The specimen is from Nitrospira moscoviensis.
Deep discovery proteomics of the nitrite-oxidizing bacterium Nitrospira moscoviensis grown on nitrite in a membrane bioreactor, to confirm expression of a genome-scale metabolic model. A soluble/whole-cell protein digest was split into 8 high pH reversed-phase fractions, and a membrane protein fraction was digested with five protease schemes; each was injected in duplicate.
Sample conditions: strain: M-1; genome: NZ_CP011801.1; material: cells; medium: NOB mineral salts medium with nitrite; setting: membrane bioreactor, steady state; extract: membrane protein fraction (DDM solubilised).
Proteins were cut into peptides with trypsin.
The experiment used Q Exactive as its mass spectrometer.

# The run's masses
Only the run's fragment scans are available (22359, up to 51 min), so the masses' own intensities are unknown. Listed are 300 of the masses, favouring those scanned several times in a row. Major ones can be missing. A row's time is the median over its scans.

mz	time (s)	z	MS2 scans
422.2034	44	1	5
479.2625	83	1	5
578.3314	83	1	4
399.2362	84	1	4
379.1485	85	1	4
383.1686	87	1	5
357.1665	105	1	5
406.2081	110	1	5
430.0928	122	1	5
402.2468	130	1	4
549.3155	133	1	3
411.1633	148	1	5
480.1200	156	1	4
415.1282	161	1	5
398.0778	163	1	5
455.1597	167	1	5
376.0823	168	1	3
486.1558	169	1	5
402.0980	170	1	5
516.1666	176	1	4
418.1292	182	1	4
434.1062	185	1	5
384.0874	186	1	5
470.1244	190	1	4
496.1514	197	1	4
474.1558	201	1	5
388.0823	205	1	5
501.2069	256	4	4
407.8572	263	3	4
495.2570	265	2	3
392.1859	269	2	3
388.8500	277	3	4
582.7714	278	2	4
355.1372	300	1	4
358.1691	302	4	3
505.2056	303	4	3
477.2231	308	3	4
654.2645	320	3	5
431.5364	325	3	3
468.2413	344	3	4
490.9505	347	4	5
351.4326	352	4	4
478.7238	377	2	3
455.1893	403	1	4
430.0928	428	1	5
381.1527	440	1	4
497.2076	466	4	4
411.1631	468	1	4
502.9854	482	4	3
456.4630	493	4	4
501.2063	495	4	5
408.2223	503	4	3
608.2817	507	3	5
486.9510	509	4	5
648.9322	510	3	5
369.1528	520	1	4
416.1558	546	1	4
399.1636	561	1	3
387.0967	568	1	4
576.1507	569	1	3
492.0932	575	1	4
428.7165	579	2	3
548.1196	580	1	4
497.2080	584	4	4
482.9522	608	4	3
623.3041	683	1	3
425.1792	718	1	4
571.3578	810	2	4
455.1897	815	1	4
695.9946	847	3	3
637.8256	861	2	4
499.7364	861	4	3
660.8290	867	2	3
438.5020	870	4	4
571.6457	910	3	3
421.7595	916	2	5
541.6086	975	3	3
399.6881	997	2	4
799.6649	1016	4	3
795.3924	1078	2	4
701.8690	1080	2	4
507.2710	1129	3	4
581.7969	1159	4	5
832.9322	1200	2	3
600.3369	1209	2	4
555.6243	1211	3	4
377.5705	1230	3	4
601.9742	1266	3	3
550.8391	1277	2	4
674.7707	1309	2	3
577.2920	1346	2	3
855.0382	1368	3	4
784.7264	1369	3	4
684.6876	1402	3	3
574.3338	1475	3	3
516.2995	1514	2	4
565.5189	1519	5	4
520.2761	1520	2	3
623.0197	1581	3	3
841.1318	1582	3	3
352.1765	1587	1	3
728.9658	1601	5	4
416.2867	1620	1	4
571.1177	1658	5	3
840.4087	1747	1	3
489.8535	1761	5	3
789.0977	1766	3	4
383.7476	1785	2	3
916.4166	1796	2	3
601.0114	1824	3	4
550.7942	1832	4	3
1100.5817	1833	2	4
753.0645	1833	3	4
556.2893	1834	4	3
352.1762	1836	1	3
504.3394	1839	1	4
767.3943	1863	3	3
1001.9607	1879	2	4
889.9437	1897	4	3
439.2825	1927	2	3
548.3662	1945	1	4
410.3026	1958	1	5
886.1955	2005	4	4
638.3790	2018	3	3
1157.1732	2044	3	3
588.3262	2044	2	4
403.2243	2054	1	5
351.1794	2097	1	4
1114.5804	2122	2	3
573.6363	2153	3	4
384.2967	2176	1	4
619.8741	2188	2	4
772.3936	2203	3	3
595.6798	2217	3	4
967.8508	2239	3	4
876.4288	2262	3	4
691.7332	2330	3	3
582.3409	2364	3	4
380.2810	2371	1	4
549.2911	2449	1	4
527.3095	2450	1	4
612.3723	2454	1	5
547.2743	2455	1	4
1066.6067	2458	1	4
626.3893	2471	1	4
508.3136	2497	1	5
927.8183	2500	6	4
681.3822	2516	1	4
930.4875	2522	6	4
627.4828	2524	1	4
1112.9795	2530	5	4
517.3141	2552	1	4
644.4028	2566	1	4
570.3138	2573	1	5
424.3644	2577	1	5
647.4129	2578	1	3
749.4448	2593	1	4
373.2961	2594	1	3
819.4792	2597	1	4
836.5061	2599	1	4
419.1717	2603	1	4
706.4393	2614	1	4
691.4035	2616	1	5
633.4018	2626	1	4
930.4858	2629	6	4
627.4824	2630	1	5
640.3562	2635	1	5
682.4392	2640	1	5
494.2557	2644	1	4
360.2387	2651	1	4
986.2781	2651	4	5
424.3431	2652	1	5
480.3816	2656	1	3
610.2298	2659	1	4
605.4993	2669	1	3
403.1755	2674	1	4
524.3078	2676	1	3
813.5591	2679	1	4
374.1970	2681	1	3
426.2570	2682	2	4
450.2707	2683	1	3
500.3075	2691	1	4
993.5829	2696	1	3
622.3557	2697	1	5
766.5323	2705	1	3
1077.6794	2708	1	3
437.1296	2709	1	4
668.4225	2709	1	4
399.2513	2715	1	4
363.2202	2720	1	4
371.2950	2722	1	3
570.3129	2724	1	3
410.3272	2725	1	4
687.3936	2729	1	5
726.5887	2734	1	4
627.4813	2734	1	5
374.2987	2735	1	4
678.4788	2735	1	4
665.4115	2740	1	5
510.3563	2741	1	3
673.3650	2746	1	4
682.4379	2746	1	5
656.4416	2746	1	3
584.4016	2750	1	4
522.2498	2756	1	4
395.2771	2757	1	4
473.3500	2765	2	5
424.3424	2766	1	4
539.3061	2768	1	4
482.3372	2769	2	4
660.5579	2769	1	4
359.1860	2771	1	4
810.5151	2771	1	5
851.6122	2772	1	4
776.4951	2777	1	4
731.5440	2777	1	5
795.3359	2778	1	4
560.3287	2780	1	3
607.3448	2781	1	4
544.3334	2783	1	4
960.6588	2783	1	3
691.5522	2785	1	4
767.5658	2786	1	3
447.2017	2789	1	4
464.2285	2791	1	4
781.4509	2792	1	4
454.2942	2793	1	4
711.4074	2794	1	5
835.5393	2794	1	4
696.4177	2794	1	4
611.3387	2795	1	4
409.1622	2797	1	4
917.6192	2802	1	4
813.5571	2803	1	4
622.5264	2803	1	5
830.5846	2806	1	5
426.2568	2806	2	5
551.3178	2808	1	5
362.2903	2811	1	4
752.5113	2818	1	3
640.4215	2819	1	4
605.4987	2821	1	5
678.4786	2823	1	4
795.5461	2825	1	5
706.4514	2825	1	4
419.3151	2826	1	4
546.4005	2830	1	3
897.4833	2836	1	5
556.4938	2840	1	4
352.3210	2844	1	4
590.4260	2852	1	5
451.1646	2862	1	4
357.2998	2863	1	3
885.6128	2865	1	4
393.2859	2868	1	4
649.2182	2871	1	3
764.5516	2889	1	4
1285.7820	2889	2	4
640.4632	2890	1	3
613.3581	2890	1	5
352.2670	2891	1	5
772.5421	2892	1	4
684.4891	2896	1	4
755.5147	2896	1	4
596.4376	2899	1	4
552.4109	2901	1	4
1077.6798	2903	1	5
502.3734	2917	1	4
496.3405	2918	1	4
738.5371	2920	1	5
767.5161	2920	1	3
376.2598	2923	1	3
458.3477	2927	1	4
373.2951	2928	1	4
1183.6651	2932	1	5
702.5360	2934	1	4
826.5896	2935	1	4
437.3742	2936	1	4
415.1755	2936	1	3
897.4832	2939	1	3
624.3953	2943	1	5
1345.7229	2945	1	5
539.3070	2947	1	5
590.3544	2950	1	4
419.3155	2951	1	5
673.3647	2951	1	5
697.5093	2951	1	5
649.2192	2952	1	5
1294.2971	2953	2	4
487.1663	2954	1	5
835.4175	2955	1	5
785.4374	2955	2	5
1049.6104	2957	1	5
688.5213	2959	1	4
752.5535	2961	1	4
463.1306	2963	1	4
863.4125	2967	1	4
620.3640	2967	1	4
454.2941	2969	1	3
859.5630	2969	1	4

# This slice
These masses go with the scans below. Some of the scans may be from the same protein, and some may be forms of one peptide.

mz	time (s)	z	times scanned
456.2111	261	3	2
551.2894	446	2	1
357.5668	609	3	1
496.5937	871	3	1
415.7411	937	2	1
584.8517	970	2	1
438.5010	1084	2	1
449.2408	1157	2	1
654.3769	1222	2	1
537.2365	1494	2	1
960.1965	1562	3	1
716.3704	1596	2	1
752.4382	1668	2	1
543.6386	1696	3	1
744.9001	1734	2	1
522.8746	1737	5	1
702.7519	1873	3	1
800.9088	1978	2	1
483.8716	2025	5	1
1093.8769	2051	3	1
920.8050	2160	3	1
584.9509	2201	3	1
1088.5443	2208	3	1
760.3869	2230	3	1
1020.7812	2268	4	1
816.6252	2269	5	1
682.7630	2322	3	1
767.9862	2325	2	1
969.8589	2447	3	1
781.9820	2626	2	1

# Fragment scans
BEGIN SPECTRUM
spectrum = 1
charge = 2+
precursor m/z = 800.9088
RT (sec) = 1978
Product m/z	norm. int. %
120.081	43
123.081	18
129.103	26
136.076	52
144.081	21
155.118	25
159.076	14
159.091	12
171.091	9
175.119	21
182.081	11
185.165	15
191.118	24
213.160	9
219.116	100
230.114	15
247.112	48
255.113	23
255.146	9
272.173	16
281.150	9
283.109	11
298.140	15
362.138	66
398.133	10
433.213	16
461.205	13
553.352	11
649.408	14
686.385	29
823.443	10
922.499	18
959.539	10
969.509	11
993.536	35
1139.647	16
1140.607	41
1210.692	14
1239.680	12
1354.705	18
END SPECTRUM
Ranked matches:
#1 M(ox)VDVFASADRVIVY	high
Fragment assignments: {"120.081": "imm. F", "136.076": "imm. Y", "159.076": "int. AS", "182.081": "y1", "185.165": "int. VI-CO", "213.160": "int. VI", "219.116": "a2", "230.114": "int. ASA", "247.112": "b2", "281.150": "y2", "298.140": "b3-CH4SO", "362.138": "b3", "433.213": "a4", "461.205": "b4", "649.408": "y5", "922.499": "y8", "993.536": "y9", "1140.607": "y10", "1239.680": "y11", "1354.705": "y12"}

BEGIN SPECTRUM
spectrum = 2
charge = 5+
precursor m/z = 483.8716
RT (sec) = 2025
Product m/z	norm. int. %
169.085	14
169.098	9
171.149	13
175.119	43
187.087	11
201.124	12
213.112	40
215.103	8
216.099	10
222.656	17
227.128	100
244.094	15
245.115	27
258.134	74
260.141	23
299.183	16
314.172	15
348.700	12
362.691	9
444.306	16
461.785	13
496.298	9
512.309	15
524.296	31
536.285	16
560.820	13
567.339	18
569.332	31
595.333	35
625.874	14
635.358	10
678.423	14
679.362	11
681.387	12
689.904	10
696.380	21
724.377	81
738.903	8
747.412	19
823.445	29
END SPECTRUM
Ranked matches:
#1 AARPAGAEVVDQLNTLIHDIRR	high
Fragment assignments: {"169.098": "int. PA", "175.119": "y1", "215.103": "int. VD", "216.099": "int. NT", "222.656": "y3^2", "244.094": "int. DQ", "299.183": "b3", "314.172": "int. VVD", "348.700": "y5^2", "362.691": "b8^2", "444.306": "y3", "461.785": "y7^2", "496.298": "a6", "512.309": "y8^2", "524.296": "b6", "560.820": "y9-NH3^2", "567.339": "a7", "569.332": "y9^2", "595.333": "b7", "625.874": "y10^2", "679.362": "y5-NH3", "681.387": "y11-NH3^2", "689.904": "y11^2", "696.380": "a8", "724.377": "b8", "738.903": "y12-NH3^2", "747.412": "y12^2", "823.445": "b9"}

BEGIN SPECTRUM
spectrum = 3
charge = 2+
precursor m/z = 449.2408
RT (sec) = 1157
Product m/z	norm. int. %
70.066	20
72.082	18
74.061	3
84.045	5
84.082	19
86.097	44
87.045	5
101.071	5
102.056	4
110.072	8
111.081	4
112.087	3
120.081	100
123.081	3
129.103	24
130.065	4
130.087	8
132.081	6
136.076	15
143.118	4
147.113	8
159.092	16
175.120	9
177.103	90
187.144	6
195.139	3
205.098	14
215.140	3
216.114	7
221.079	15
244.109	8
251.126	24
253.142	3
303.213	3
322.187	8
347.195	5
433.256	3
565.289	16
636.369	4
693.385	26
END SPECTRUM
Ranked matches:
#1 GFGWFRK	fairly high
Fragment assignments: {"84.082": "imm. K-NH3", "112.087": "imm. R-NH3", "120.081": "imm. F", "129.103": "y1-H2O", "130.087": "y1-NH3", "147.113": "y1", "159.092": "imm. W", "177.103": "a2", "205.098": "b2", "244.109": "b3-H2O", "303.213": "y2", "347.195": "y5^2", "433.256": "y3-NH3", "636.369": "y4", "693.385": "y5"}

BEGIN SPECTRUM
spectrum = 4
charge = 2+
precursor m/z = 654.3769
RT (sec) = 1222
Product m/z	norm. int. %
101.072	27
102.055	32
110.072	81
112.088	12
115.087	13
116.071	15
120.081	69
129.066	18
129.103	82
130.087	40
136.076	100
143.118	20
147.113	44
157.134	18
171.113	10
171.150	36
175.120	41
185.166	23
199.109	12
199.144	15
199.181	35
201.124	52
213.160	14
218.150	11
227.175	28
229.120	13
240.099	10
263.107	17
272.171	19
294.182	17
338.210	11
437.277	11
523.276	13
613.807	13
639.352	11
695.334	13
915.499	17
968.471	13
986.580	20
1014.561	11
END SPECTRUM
Ranked matches:
#1 LLIVDDHEVVR	low
#2 VVTFRPSQVFK	very low
Fragment assignments (top candidate): {"102.055": "imm. E", "110.072": "imm. H", "112.088": "imm. R-NH3", "175.120": "y1", "199.181": "a2", "227.175": "b2", "639.352": "y5", "968.471": "y8"}

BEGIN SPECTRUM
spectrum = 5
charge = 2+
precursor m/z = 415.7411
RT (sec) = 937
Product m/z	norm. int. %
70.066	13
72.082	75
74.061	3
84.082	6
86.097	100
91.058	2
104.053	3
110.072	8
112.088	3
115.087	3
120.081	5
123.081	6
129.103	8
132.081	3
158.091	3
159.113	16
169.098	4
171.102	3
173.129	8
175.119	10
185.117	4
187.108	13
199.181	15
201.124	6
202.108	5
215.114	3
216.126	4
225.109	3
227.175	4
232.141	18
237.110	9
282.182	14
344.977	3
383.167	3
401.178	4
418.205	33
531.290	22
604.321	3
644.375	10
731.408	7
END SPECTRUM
Ranked matches:
#1 VSLLGEGR	high
Fragment assignments: {"72.082": "imm. V", "86.097": "imm. L/I", "112.088": "imm. R-NH3", "158.091": "y1-NH3", "159.113": "a2", "169.098": "b2-H2O", "173.129": "int. SL-CO", "175.119": "y1", "187.108": "b2", "199.181": "int. LL-CO", "201.124": "int. SL", "215.114": "y2-NH3", "227.175": "int. LL", "232.141": "y2", "282.182": "b3-H2O", "401.178": "y4-NH3", "418.205": "y4", "531.290": "y5", "644.375": "y6", "731.408": "y7"}

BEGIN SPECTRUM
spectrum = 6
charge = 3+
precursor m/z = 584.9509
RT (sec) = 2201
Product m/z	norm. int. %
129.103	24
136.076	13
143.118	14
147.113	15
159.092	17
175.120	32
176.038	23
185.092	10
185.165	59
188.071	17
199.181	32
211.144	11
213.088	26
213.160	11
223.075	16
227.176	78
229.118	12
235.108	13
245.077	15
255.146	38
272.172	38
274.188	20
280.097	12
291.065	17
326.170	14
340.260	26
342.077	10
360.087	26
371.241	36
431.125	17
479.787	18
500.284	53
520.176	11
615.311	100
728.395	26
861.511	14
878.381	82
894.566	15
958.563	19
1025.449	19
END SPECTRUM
Ranked matches:
#1 GWRDTFDFLDEVPR	high
Fragment assignments: {"159.092": "imm. W", "175.120": "y1", "229.118": "int. LD", "245.077": "int. DE", "255.146": "y2-NH3", "272.172": "y2", "326.170": "int. EVP", "371.241": "y3", "500.284": "y4", "615.311": "y5", "728.395": "y6", "878.381": "b7", "1025.449": "b8"}

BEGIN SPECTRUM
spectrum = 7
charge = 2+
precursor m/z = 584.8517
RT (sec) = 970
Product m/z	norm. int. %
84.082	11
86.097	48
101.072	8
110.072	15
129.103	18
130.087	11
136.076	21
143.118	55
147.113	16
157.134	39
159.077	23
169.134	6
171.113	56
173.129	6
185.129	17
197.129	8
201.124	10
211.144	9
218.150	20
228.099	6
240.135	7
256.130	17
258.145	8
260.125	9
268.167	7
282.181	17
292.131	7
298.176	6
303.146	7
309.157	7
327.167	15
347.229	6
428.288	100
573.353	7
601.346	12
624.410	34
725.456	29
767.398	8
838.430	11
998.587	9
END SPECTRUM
Ranked matches:
#1 VASSVTPVPLAK	high
Fragment assignments: {"84.082": "imm. K-NH3", "86.097": "imm. L/I", "129.103": "y1-H2O", "130.087": "y1-NH3", "143.118": "a2", "147.113": "y1", "157.134": "int. LA-CO", "159.077": "int. AS", "169.134": "int. PV-CO", "171.113": "b2", "185.129": "int. LA", "197.129": "int. PV", "201.124": "y2-NH3", "211.144": "int. PL", "218.150": "y2", "240.135": "b3-H2O", "258.145": "b3", "282.181": "int. PLA", "298.176": "int. VTP", "327.167": "b4-H2O", "428.288": "y4", "624.410": "y6", "725.456": "y7", "998.587": "y10"}

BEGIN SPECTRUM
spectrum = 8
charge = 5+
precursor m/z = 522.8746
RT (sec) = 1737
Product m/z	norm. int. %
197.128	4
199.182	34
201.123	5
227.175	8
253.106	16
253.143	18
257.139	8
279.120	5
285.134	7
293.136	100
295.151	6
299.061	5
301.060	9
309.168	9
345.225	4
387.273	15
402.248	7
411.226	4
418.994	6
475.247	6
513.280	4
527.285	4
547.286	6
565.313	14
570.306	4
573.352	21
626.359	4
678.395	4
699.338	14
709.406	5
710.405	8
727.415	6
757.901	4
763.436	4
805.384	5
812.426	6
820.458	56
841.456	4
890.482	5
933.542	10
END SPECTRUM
Ranked matches:
#1 GREGVAELHFPGLHEEAAHWLVR	fairly high
Fragment assignments: {"387.273": "y3", "475.247": "b9^2", "547.286": "y9-NH3^2", "570.306": "b6", "573.352": "y4", "699.338": "b7", "710.405": "y5", "757.901": "y13^2", "812.426": "b8"}
Likely also present: RADIGLTYIYGIGR, 3+, precursor 523.29. Ions: y3 345.225, y4 402.248, b5 513.280, y5 565.313, b6 626.359, y6 678.395, b7 727.415, y7 841.456

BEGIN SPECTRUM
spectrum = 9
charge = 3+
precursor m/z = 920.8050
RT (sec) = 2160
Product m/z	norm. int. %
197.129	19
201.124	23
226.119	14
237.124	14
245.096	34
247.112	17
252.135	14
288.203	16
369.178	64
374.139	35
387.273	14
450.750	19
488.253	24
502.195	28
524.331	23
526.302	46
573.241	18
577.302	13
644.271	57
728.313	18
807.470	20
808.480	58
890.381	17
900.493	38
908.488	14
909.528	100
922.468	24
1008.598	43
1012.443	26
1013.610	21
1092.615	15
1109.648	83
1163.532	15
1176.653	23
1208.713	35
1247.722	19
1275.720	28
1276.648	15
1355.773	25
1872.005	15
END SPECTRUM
Ranked matches:
#1 VM(ox)PM(ox)EQAAPVGDFFVTVTGNIHVIR	fairly high
Fragment assignments: {"247.112": "b2", "288.203": "y2", "369.178": "int. PVGD", "374.139": "int. PM(ox)E", "387.273": "y3", "502.195": "int. PM(ox)EQ", "524.331": "y4", "644.271": "int. PM(ox)EQAA", "808.480": "y7", "890.381": "b8", "909.528": "y8", "1008.598": "y9", "1092.615": "y10-NH3", "1109.648": "y10", "1208.713": "y11", "1355.773": "y12"}

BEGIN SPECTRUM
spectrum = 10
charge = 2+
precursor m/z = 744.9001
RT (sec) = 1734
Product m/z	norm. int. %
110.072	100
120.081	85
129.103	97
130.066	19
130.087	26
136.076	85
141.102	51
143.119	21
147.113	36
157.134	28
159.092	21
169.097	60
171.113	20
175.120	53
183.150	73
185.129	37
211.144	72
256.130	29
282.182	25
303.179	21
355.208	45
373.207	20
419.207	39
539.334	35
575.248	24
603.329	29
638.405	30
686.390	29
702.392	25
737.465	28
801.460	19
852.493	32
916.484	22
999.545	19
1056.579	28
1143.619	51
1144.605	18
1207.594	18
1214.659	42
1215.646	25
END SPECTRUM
Ranked matches:
#1 LPASGFDVVALPM(ox)R	high
Fragment assignments: {"120.081": "imm. F", "175.120": "y1", "183.150": "a2", "211.144": "b2", "256.130": "int. PAS", "282.182": "b3", "355.208": "y3-CH4SO", "419.207": "y3", "539.334": "y5-CH4SO", "575.248": "int. PASGFD", "603.329": "y5", "702.392": "y6", "737.465": "y7-CH4SO", "801.460": "y7", "852.493": "y8-CH4SO", "916.484": "y8", "1056.579": "y10-CH4SO", "1143.619": "y11-CH4SO", "1207.594": "y11", "1214.659": "y12-CH4SO"}

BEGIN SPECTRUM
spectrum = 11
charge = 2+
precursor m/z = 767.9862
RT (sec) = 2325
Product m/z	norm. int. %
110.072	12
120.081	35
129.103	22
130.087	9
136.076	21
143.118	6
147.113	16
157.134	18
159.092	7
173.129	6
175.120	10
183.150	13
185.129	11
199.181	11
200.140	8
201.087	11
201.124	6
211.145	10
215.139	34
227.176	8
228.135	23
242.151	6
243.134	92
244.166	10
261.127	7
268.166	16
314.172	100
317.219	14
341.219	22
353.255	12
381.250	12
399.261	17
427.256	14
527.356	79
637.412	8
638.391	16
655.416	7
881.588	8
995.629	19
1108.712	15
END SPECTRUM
Ranked matches:
#1 IEAIINLLQPLGIK	high
Fragment assignments: {"129.103": "y1-H2O", "130.087": "y1-NH3", "147.113": "y1", "157.134": "int. AI-CO", "183.150": "int. PL-CO", "185.129": "int. AI", "199.181": "int. II-CO", "200.140": "int. IN-CO", "201.087": "int. EA", "211.145": "int. PL", "215.139": "a2", "227.176": "int. II", "228.135": "int. IN", "242.151": "int. LQ", "243.134": "b2", "268.166": "int. PLG", "314.172": "b3", "317.219": "y3", "341.219": "int. IIN", "381.250": "int. PLGI", "399.261": "a4", "427.256": "b4", "527.356": "y5", "638.391": "y6-NH3", "655.416": "y6", "881.588": "y8", "995.629": "y9", "1108.712": "y10"}

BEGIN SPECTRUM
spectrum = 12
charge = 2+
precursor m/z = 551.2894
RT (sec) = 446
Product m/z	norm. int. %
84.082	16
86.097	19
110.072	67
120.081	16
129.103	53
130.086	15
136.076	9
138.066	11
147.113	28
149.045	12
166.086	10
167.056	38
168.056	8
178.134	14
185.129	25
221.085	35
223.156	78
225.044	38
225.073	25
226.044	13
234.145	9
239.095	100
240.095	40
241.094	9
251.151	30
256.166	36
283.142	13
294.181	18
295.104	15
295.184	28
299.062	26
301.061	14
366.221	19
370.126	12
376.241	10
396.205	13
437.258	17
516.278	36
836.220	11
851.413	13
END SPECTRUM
Ranked matches:
#1 HIYATPGQSK	fairly high
Fragment assignments: {"84.082": "imm. K-NH3", "86.097": "imm. L/I", "110.072": "imm. H", "129.103": "y1-H2O", "130.086": "y1-NH3", "136.076": "imm. Y", "147.113": "y1", "223.156": "a2", "234.145": "y2", "251.151": "b2", "283.142": "int. PGQ", "396.205": "b3-H2O", "516.278": "y5"}

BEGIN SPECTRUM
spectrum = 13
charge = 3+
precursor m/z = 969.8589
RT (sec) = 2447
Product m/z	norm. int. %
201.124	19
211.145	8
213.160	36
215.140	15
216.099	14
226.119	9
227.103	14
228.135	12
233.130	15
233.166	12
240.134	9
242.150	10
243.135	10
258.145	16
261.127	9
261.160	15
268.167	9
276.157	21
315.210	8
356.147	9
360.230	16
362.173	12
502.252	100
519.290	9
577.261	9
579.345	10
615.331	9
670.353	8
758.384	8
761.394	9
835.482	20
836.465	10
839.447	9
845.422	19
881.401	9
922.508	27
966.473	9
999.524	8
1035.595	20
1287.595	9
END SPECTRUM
Ranked matches:
#1 VLFLTSFADDHTVLEAILSGAQGYVLK	low
Fragment assignments: {"213.160": "b2", "216.099": "int. SGA", "240.134": "int. LSG-H2O", "258.145": "int. LSG", "360.230": "b3", "579.345": "y5", "835.482": "y8", "922.508": "y9", "1035.595": "y10"}

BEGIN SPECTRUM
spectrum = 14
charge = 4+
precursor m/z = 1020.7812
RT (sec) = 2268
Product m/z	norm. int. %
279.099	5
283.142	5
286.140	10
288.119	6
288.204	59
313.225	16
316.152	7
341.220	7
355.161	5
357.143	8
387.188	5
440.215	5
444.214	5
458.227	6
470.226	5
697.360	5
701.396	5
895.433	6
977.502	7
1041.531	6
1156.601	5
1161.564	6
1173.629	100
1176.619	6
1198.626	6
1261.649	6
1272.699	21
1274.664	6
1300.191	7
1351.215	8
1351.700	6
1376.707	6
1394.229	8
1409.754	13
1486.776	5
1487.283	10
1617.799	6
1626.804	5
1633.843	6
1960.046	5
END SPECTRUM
Ranked matches:
#1 AVGIDTASIDYGQSTGFEAHVVLLSHHVPVFENLADLR isolated at M+2	fairly high
Fragment assignments: {"279.099": "int. DY", "286.140": "int. GID", "288.119": "int. DTA", "288.204": "y2", "313.225": "a4", "316.152": "int. SID", "341.220": "b4", "387.188": "int. GIDT", "697.360": "b8-H2O", "701.396": "y6", "977.502": "y8", "1156.601": "y10-NH3", "1173.629": "y10", "1272.699": "y11", "1300.191": "y23^2", "1394.229": "y25^2", "1409.754": "y12", "1486.776": "y27^2", "1487.283": "y27^2+i", "1633.843": "y14"}

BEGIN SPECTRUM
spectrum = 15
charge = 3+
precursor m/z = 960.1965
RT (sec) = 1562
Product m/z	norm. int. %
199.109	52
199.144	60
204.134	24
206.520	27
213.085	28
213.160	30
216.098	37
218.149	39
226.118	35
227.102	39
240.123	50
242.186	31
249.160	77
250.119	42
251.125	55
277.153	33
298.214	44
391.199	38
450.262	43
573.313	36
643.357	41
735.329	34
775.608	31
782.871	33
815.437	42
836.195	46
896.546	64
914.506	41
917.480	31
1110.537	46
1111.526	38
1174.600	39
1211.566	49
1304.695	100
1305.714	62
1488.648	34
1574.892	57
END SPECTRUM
Ranked matches: unassigned

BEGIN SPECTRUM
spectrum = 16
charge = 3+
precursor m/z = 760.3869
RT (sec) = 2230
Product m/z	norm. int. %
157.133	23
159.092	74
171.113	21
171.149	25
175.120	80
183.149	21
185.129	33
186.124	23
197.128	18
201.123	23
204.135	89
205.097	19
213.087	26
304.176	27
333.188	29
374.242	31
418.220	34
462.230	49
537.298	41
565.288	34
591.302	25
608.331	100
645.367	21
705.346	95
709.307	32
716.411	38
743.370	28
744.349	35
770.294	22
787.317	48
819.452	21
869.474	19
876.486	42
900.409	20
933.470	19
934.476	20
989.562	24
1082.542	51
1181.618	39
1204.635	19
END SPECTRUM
Ranked matches:
#1 RFNFC(triox)ALVVVGDGHGWVGIGK	fairly high
Fragment assignments: {"159.092": "imm. W", "186.124": "y2-H2O", "204.135": "y2", "304.176": "b2", "374.242": "y4", "418.220": "b3", "537.298": "a4", "565.288": "b4", "591.302": "y12^2", "716.411": "y7", "770.294": "b6-NH3", "787.317": "b6", "900.409": "b7", "1082.542": "y11", "1181.618": "y12"}

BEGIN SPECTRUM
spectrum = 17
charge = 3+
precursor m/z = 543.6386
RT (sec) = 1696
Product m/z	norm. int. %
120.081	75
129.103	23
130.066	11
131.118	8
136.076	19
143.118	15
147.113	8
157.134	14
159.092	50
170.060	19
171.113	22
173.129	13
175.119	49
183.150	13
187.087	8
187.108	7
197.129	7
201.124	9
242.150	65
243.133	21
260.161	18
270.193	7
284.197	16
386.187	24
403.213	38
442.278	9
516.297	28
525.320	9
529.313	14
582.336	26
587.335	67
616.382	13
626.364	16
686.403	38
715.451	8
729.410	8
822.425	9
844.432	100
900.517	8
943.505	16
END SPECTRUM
Ranked matches:
#1 RLPASGFDVVALPMR	high
Fragment assignments: {"120.081": "imm. F", "143.118": "int. VA-CO", "171.113": "int. VA", "175.119": "y1", "270.193": "b2", "284.197": "int. VAL", "386.187": "y3-NH3", "403.213": "y3", "516.297": "y4", "525.320": "b5", "582.336": "b6", "587.335": "y5", "686.403": "y6", "729.410": "b7", "844.432": "b8", "943.505": "b9"}

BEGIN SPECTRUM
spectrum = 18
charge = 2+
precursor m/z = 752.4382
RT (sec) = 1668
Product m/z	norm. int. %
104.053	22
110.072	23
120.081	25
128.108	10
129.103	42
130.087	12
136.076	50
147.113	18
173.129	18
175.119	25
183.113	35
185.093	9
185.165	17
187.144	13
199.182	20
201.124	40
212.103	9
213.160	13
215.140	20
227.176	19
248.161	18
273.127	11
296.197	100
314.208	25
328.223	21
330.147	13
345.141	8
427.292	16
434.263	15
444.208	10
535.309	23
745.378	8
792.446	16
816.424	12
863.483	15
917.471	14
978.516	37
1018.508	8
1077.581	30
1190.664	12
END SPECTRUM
Ranked matches:
#1 VTILVDASAVTSVTK	high
Fragment assignments: {"129.103": "y1-H2O", "130.087": "y1-NH3", "147.113": "y1", "173.129": "a2", "183.113": "b2-H2O", "185.165": "int. LV-CO", "187.144": "int. TI-CO", "199.182": "int. IL-CO", "201.124": "b2", "213.160": "int. LV", "215.140": "int. TI", "227.176": "int. IL", "248.161": "y2", "296.197": "b3-H2O", "314.208": "b3", "328.223": "int. TIL", "345.141": "int. DASA", "427.292": "b4", "434.263": "y4", "535.309": "y5", "792.446": "y8", "863.483": "y9", "978.516": "y10", "1077.581": "y11", "1190.664": "y12"}

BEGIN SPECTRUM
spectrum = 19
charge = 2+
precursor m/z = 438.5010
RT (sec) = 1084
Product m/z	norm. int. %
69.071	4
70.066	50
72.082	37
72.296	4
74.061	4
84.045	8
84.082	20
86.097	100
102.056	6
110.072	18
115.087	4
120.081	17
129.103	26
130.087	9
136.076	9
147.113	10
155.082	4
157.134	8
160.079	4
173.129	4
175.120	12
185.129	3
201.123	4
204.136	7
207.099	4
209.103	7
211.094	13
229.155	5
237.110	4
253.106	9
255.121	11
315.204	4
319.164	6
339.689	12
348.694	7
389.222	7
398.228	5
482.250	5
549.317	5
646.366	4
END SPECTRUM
Ranked matches: unassigned

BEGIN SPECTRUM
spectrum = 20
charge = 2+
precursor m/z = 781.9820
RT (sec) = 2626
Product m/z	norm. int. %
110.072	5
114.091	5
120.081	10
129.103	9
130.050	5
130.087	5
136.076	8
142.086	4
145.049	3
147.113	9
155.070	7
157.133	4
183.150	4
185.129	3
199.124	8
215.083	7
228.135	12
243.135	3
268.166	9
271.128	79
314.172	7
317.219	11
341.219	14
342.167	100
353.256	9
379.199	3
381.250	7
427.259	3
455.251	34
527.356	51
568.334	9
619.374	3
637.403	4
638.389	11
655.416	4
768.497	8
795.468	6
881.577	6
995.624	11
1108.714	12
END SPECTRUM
Relative to scan 11, the neutral mass is about 27.99 Da heavier. Shared peaks include scan 11's y1, y3, y5, y6, y8, y9 and y10. Shifted by that mass: scan 11's b2 to 271.128, b3 to 342.167, b4 to 455.251.
Ranked matches:
#1 (fo)-IEAIINLLQPLGIK	fairly high
Fragment assignments: {"114.091": "a1", "129.103": "y1-H2O", "130.087": "y1-NH3", "142.086": "b1", "147.113": "y1", "157.133": "int. AI-CO", "185.129": "int. AI", "228.135": "int. IN", "243.135": "a2", "268.166": "int. PLG", "271.128": "b2", "314.172": "a3", "317.219": "y3", "341.219": "int. IIN", "342.167": "b3", "381.250": "int. PLGI", "455.251": "b4", "527.356": "y5", "568.334": "b5", "638.389": "y6-NH3", "655.416": "y6", "768.497": "y7", "795.468": "b7", "881.577": "y8", "995.624": "y9", "1108.714": "y10"}

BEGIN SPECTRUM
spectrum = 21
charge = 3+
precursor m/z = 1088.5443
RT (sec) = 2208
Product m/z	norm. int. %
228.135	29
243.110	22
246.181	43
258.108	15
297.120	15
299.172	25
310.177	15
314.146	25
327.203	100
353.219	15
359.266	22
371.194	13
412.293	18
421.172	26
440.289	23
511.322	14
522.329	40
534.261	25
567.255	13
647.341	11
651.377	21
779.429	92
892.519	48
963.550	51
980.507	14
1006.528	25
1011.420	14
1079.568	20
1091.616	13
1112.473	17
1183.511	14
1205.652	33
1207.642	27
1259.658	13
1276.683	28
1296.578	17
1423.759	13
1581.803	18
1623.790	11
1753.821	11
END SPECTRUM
Ranked matches:
#1 LVNLATAEGHPSSVMDMSFANQALGAEYIVK	high
Fragment assignments: {"228.135": "int. NL", "243.110": "int. NQ", "246.181": "y2", "258.108": "int. AEG", "299.172": "int. NLA", "310.177": "b3-NH3", "314.146": "int. ANQ", "327.203": "b3", "359.266": "y3", "371.194": "int. PSSV", "412.293": "a4", "421.172": "int. GAEY", "440.289": "b4", "511.322": "b5", "522.329": "y4", "651.377": "y5", "779.429": "y7", "892.519": "y8", "963.550": "y9", "1006.528": "b10", "1091.616": "y10", "1205.652": "y11", "1276.683": "y12", "1423.759": "y13", "1753.821": "b17"}

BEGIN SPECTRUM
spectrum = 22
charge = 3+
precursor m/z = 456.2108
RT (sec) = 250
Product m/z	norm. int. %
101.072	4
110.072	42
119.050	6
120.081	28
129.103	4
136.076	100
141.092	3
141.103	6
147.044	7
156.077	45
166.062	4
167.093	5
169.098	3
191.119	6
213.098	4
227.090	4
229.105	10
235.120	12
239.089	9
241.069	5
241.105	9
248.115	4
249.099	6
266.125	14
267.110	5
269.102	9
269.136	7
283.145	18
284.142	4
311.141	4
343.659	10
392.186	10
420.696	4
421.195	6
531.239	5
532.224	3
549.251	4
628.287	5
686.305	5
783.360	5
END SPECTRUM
Ranked matches: no confident match

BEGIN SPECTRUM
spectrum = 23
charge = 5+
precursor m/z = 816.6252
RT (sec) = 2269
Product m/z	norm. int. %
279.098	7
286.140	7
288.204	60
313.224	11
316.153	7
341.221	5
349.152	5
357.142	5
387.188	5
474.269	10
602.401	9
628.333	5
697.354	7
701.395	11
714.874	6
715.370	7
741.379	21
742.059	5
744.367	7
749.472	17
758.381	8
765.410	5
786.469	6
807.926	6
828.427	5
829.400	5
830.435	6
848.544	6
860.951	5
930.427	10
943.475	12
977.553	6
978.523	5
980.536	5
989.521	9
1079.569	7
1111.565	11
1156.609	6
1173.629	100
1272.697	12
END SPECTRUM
Ranked matches:
#1 AVGIDTASIDYGQSTGFEAHVVLLSHHVPVFENLADLR isolated at M+1	fairly high
Fragment assignments: {"279.098": "int. DY", "286.140": "int. GID", "288.204": "y2", "313.224": "a4", "316.153": "int. SID", "341.221": "b4", "349.152": "int. YGQ", "387.188": "int. GIDT", "474.269": "y4", "628.333": "b7", "697.354": "b8-H2O", "701.395": "y6", "715.370": "b8", "830.435": "y7", "943.475": "b10", "1156.609": "y10-NH3", "1173.629": "y10", "1272.697": "y11"}

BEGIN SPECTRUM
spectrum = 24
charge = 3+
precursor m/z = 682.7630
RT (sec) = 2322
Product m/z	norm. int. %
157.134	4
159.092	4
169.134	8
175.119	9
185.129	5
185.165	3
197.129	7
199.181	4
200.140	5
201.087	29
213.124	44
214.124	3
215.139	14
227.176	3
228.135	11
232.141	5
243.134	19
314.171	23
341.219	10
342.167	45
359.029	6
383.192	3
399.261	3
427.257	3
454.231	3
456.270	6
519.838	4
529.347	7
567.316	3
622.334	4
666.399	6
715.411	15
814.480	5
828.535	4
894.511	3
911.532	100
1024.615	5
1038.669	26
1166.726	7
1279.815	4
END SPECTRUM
Against scan 11, the neutral mass is about 511.31 Da heavier. Shared peaks include that scan's b2, b3 and b4. Shifted by that mass: scan 11's y3 to 828.535 (y7 here), y5 to 1038.669 (y9 here), y6 to 1166.726 (y10 here).
Ranked matches:
#1 IEAIINLLQPLGIKELIR	fairly high
Fragment assignments: {"175.119": "y1", "215.139": "a2", "243.134": "b2", "314.171": "b3", "341.219": "int. IIN", "399.261": "a4", "427.257": "b4", "519.838": "y9^2", "828.535": "y7", "1038.669": "y9", "1166.726": "y10", "1279.815": "y11"}

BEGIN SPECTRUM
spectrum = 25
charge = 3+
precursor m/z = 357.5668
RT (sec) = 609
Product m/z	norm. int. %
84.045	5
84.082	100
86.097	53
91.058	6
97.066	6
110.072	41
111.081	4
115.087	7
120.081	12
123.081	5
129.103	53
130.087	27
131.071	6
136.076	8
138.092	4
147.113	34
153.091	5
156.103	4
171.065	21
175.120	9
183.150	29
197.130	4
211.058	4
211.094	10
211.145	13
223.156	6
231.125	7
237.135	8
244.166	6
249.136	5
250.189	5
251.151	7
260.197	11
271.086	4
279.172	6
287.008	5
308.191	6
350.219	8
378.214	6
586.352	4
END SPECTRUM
Ranked matches:
#1 KHLVHVPLK	fairly high
Fragment assignments: {"84.082": "imm. K-NH3", "86.097": "imm. L/I", "110.072": "imm. H", "129.103": "y1-H2O", "130.087": "y1-NH3", "147.113": "y1", "249.136": "b2-NH3", "260.197": "y2", "308.191": "b5^2", "350.219": "int. HLV"}

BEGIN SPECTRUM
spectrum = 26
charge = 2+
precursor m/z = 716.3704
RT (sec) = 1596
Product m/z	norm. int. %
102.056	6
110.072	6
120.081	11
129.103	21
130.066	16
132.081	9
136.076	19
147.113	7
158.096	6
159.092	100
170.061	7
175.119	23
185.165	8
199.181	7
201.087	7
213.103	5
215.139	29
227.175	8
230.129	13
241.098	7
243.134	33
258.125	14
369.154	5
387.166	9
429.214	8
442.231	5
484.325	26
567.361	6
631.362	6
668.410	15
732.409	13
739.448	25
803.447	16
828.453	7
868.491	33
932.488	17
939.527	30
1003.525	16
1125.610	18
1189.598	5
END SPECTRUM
Ranked matches:
#1 IEWAEATM(ox)PVLR	high
Fragment assignments: {"102.056": "imm. E", "159.092": "imm. W", "175.119": "y1", "201.087": "int. AE", "215.139": "a2", "230.129": "int. WA-CO", "243.134": "b2", "258.125": "int. WA", "369.154": "int. EWA-H2O", "387.166": "int. EWA", "429.214": "b3", "484.325": "y4", "567.361": "y5-CH4SO", "631.362": "y5", "668.410": "y6-CH4SO", "732.409": "y6", "739.448": "y7-CH4SO", "803.447": "y7", "868.491": "y8-CH4SO", "932.488": "y8", "939.527": "y9-CH4SO", "1003.525": "y9", "1125.610": "y10-CH4SO", "1189.598": "y10"}

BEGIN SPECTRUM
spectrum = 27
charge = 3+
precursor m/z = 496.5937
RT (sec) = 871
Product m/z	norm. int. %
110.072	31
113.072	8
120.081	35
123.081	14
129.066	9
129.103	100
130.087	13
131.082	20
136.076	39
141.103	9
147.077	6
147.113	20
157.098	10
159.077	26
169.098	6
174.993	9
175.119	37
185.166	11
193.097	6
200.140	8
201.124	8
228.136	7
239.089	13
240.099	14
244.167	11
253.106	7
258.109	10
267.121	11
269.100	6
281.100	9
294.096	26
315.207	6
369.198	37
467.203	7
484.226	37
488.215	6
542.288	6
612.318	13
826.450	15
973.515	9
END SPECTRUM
Ranked matches:
#1 TGVEQFTLKN(deam)GHR	high
Fragment assignments: {"110.072": "imm. H", "120.081": "imm. F", "129.103": "int. GV-CO", "131.082": "a2", "157.098": "int. GV", "159.077": "b2", "175.119": "y1", "240.099": "int. EQ-H2O", "258.109": "int. EQ", "369.198": "y3", "467.203": "y4-NH3", "484.226": "y4", "542.288": "y9-H2O^2", "612.318": "y5", "826.450": "y7", "973.515": "y8"}

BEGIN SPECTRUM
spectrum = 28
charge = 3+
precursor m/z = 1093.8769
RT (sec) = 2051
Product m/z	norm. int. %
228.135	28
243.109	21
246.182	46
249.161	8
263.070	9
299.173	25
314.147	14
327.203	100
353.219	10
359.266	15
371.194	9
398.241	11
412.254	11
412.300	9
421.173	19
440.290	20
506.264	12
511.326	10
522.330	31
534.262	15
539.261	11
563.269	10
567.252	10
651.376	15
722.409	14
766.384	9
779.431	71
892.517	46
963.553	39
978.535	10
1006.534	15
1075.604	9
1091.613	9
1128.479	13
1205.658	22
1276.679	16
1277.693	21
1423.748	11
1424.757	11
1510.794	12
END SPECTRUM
Compared with scan 21, the neutral mass is about 16.00 Da heavier. The peaks in common include that scan's y3, y4, y5, y7, y8, y9, y10 and y11.
Ranked matches:
#1 LVNLATAEGHPSSVM(ox)DMSFANQALGAEYIVK	low
#2 LVNLATAEGHPSSVMDM(ox)SFANQALGAEYIVK	low
Fragment assignments (top candidate): {"228.135": "int. NL", "243.109": "int. NQ", "246.182": "y2", "263.070": "int. M(ox)D", "299.173": "int. NLA", "314.147": "int. ANQ", "327.203": "b3", "359.266": "y3", "371.194": "int. PSSV", "398.241": "int. VNLA", "421.173": "int. SSVM(ox)", "440.290": "b4", "511.326": "b5", "522.330": "y4", "651.376": "y5", "722.409": "y6", "779.431": "y7", "892.517": "y8", "963.553": "y9", "978.535": "a10", "1006.534": "b10", "1091.613": "y10", "1205.658": "y11", "1510.794": "y14"}

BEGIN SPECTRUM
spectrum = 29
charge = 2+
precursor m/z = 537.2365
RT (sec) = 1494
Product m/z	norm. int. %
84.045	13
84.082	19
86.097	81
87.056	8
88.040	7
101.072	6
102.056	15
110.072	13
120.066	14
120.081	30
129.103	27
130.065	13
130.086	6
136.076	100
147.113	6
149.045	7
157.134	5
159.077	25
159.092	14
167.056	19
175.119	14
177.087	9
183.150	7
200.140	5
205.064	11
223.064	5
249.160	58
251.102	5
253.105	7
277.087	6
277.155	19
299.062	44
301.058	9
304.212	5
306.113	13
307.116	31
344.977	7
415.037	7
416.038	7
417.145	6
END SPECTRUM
Ranked matches:
#1 YLASWEM(ox)GT	fairly high
Fragment assignments: {"84.045": "imm. E-H2O", "86.097": "imm. L/I", "102.056": "y1-H2O", "120.066": "y1", "136.076": "imm. Y", "159.077": "y2-H2O", "159.092": "imm. W", "177.087": "y2", "205.064": "int. M(ox)G", "249.160": "a2", "277.087": "int. EM(ox)", "277.155": "b2", "306.113": "y3-H2O"}

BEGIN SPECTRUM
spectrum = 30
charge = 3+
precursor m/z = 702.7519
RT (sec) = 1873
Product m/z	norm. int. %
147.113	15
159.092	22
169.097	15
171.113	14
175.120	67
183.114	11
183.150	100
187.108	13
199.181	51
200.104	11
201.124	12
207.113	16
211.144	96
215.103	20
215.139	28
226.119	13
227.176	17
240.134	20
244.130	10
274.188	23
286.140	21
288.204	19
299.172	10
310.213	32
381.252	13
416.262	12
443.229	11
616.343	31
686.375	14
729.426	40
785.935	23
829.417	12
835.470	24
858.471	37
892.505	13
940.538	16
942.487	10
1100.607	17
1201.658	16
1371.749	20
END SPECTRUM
Ranked matches:
#1 LLPLVAQGLTNKEIAEQLR	high
Fragment assignments: {"171.113": "int. VA", "175.120": "y1", "183.150": "int. LP-CO", "199.181": "a2", "200.104": "int. AQ", "211.144": "int. LP", "215.139": "int. LT", "227.176": "b2", "288.204": "y2", "299.172": "int. VAQ", "310.213": "int. PLV", "381.252": "int. PLVA", "416.262": "y3", "616.343": "y5", "729.426": "y6", "785.935": "y14^2", "835.470": "y15^2", "858.471": "y7", "940.538": "y17^2", "1100.607": "y9", "1201.658": "y10", "1371.749": "y12"}

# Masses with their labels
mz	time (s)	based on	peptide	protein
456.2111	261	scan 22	unassigned	-
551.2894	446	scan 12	HIYATPGQSK	devR
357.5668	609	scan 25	KHLVHVPLK	rpsE
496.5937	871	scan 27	TGVEQFTLKN(deam)GHR	ahcY
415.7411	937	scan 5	VSLLGEGR	ahcY
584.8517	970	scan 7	VASSVTPVPLAK	Uncharacterized protein (A0A0K2GI29)
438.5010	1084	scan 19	unassigned	-
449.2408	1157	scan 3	GFGWFRK	Uncharacterized protein (A0A0K2GI29)
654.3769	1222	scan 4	LLIVDDHEVVR (uncertain)	devR, if the peptide is right
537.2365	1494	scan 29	YLASWEM(ox)GT	ahcY
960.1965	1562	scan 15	unassigned	-
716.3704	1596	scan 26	IEWAEATM(ox)PVLR	ahcY
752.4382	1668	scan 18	VTILVDASAVTSVTK	Uncharacterized protein (A0A0K2GI29)
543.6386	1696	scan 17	RLPASGFDVVALPMR	Putative cyclase (A0A0K2GCQ4)
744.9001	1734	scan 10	LPASGFDVVALPM(ox)R	Putative cyclase (A0A0K2GCQ4)
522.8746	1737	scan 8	GREGVAELHFPGLHEEAAHWLVR	Putative cyclase (A0A0K2GCQ4)
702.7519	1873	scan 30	LLPLVAQGLTNKEIAEQLR	devR
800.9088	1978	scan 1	M(ox)VDVFASADRVIVY	Uncharacterized protein (A0A0K2GI29)
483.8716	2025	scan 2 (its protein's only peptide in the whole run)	AARPAGAEVVDQLNTLIHDIRR	histidine kinase (A0A0K2G7L0) (rests on one peptide)
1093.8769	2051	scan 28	LVNLATAEGHPSSVM(ox)DMSFANQALGAEYIVK (site uncertain)	ahcY
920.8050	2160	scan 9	VM(ox)PM(ox)EQAAPVGDFFVTVTGNIHVIR	ahcY
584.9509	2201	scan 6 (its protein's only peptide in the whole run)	GWRDTFDFLDEVPR	nuoC (rests on one peptide)
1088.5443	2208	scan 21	LVNLATAEGHPSSVMDMSFANQALGAEYIVK	ahcY
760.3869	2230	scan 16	RFNFC(triox)ALVVVGDGHGWVGIGK	rpsE
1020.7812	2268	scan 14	AVGIDTASIDYGQSTGFEAHVVLLSHHVPVFENLADLR isolated at M+2	Putative cyclase (A0A0K2GCQ4)
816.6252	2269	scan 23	AVGIDTASIDYGQSTGFEAHVVLLSHHVPVFENLADLR isolated at M+1	Putative cyclase (A0A0K2GCQ4)
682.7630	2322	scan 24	IEAIINLLQPLGIKELIR	ilvH
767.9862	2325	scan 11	IEAIINLLQPLGIK	ilvH
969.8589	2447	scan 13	VLFLTSFADDHTVLEAILSGAQGYVLK (uncertain)	devR, if the peptide is right
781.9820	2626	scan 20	(fo)-IEAIINLLQPLGIK	ilvH

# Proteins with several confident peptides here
- Scans 1, 3, 7 and 18: 4 peptides of Uncharacterized protein (NITMOv2_4221, A0A0K2GI29). These scans cover residues 66-87 and 156-181 of its 181 residues.
- Scans 5, 9, 21, 26, 27, 28 and 29: 6 peptides of Adenosylhomocysteinase (ahcY, A0A0K2G8F8). These scans cover residues 18-29, 253-277, 317-368 and 410-418 of its 418 residues.
- Scans 8, 10, 14, 17 and 23: 4 peptides of Putative cyclase (NITMOv2_2228, A0A0K2GCQ4). These scans cover residues 178-200 and 206-258 of its 276 residues.
- Scans 11, 20 and 24: 2 peptides of Acetolactate synthase small subunit (ilvH, A0A0K2G8V2). These scans cover residues 131-148 of its 172 residues.
- Scans 12 and 30: 2 peptides of Transcriptional regulatory protein DevR (DosR) (devR, A0A0K2G7M3). These scans cover residues 146-155 and 166-184 of its 227 residues. Scans 4 and 13 may belong here too.
- Scans 16 and 25: 2 peptides of Small ribosomal subunit protein uS5 (rpsE, A0A0K2G9K2). These scans cover residues 29-49 and 68-76 of its 169 residues.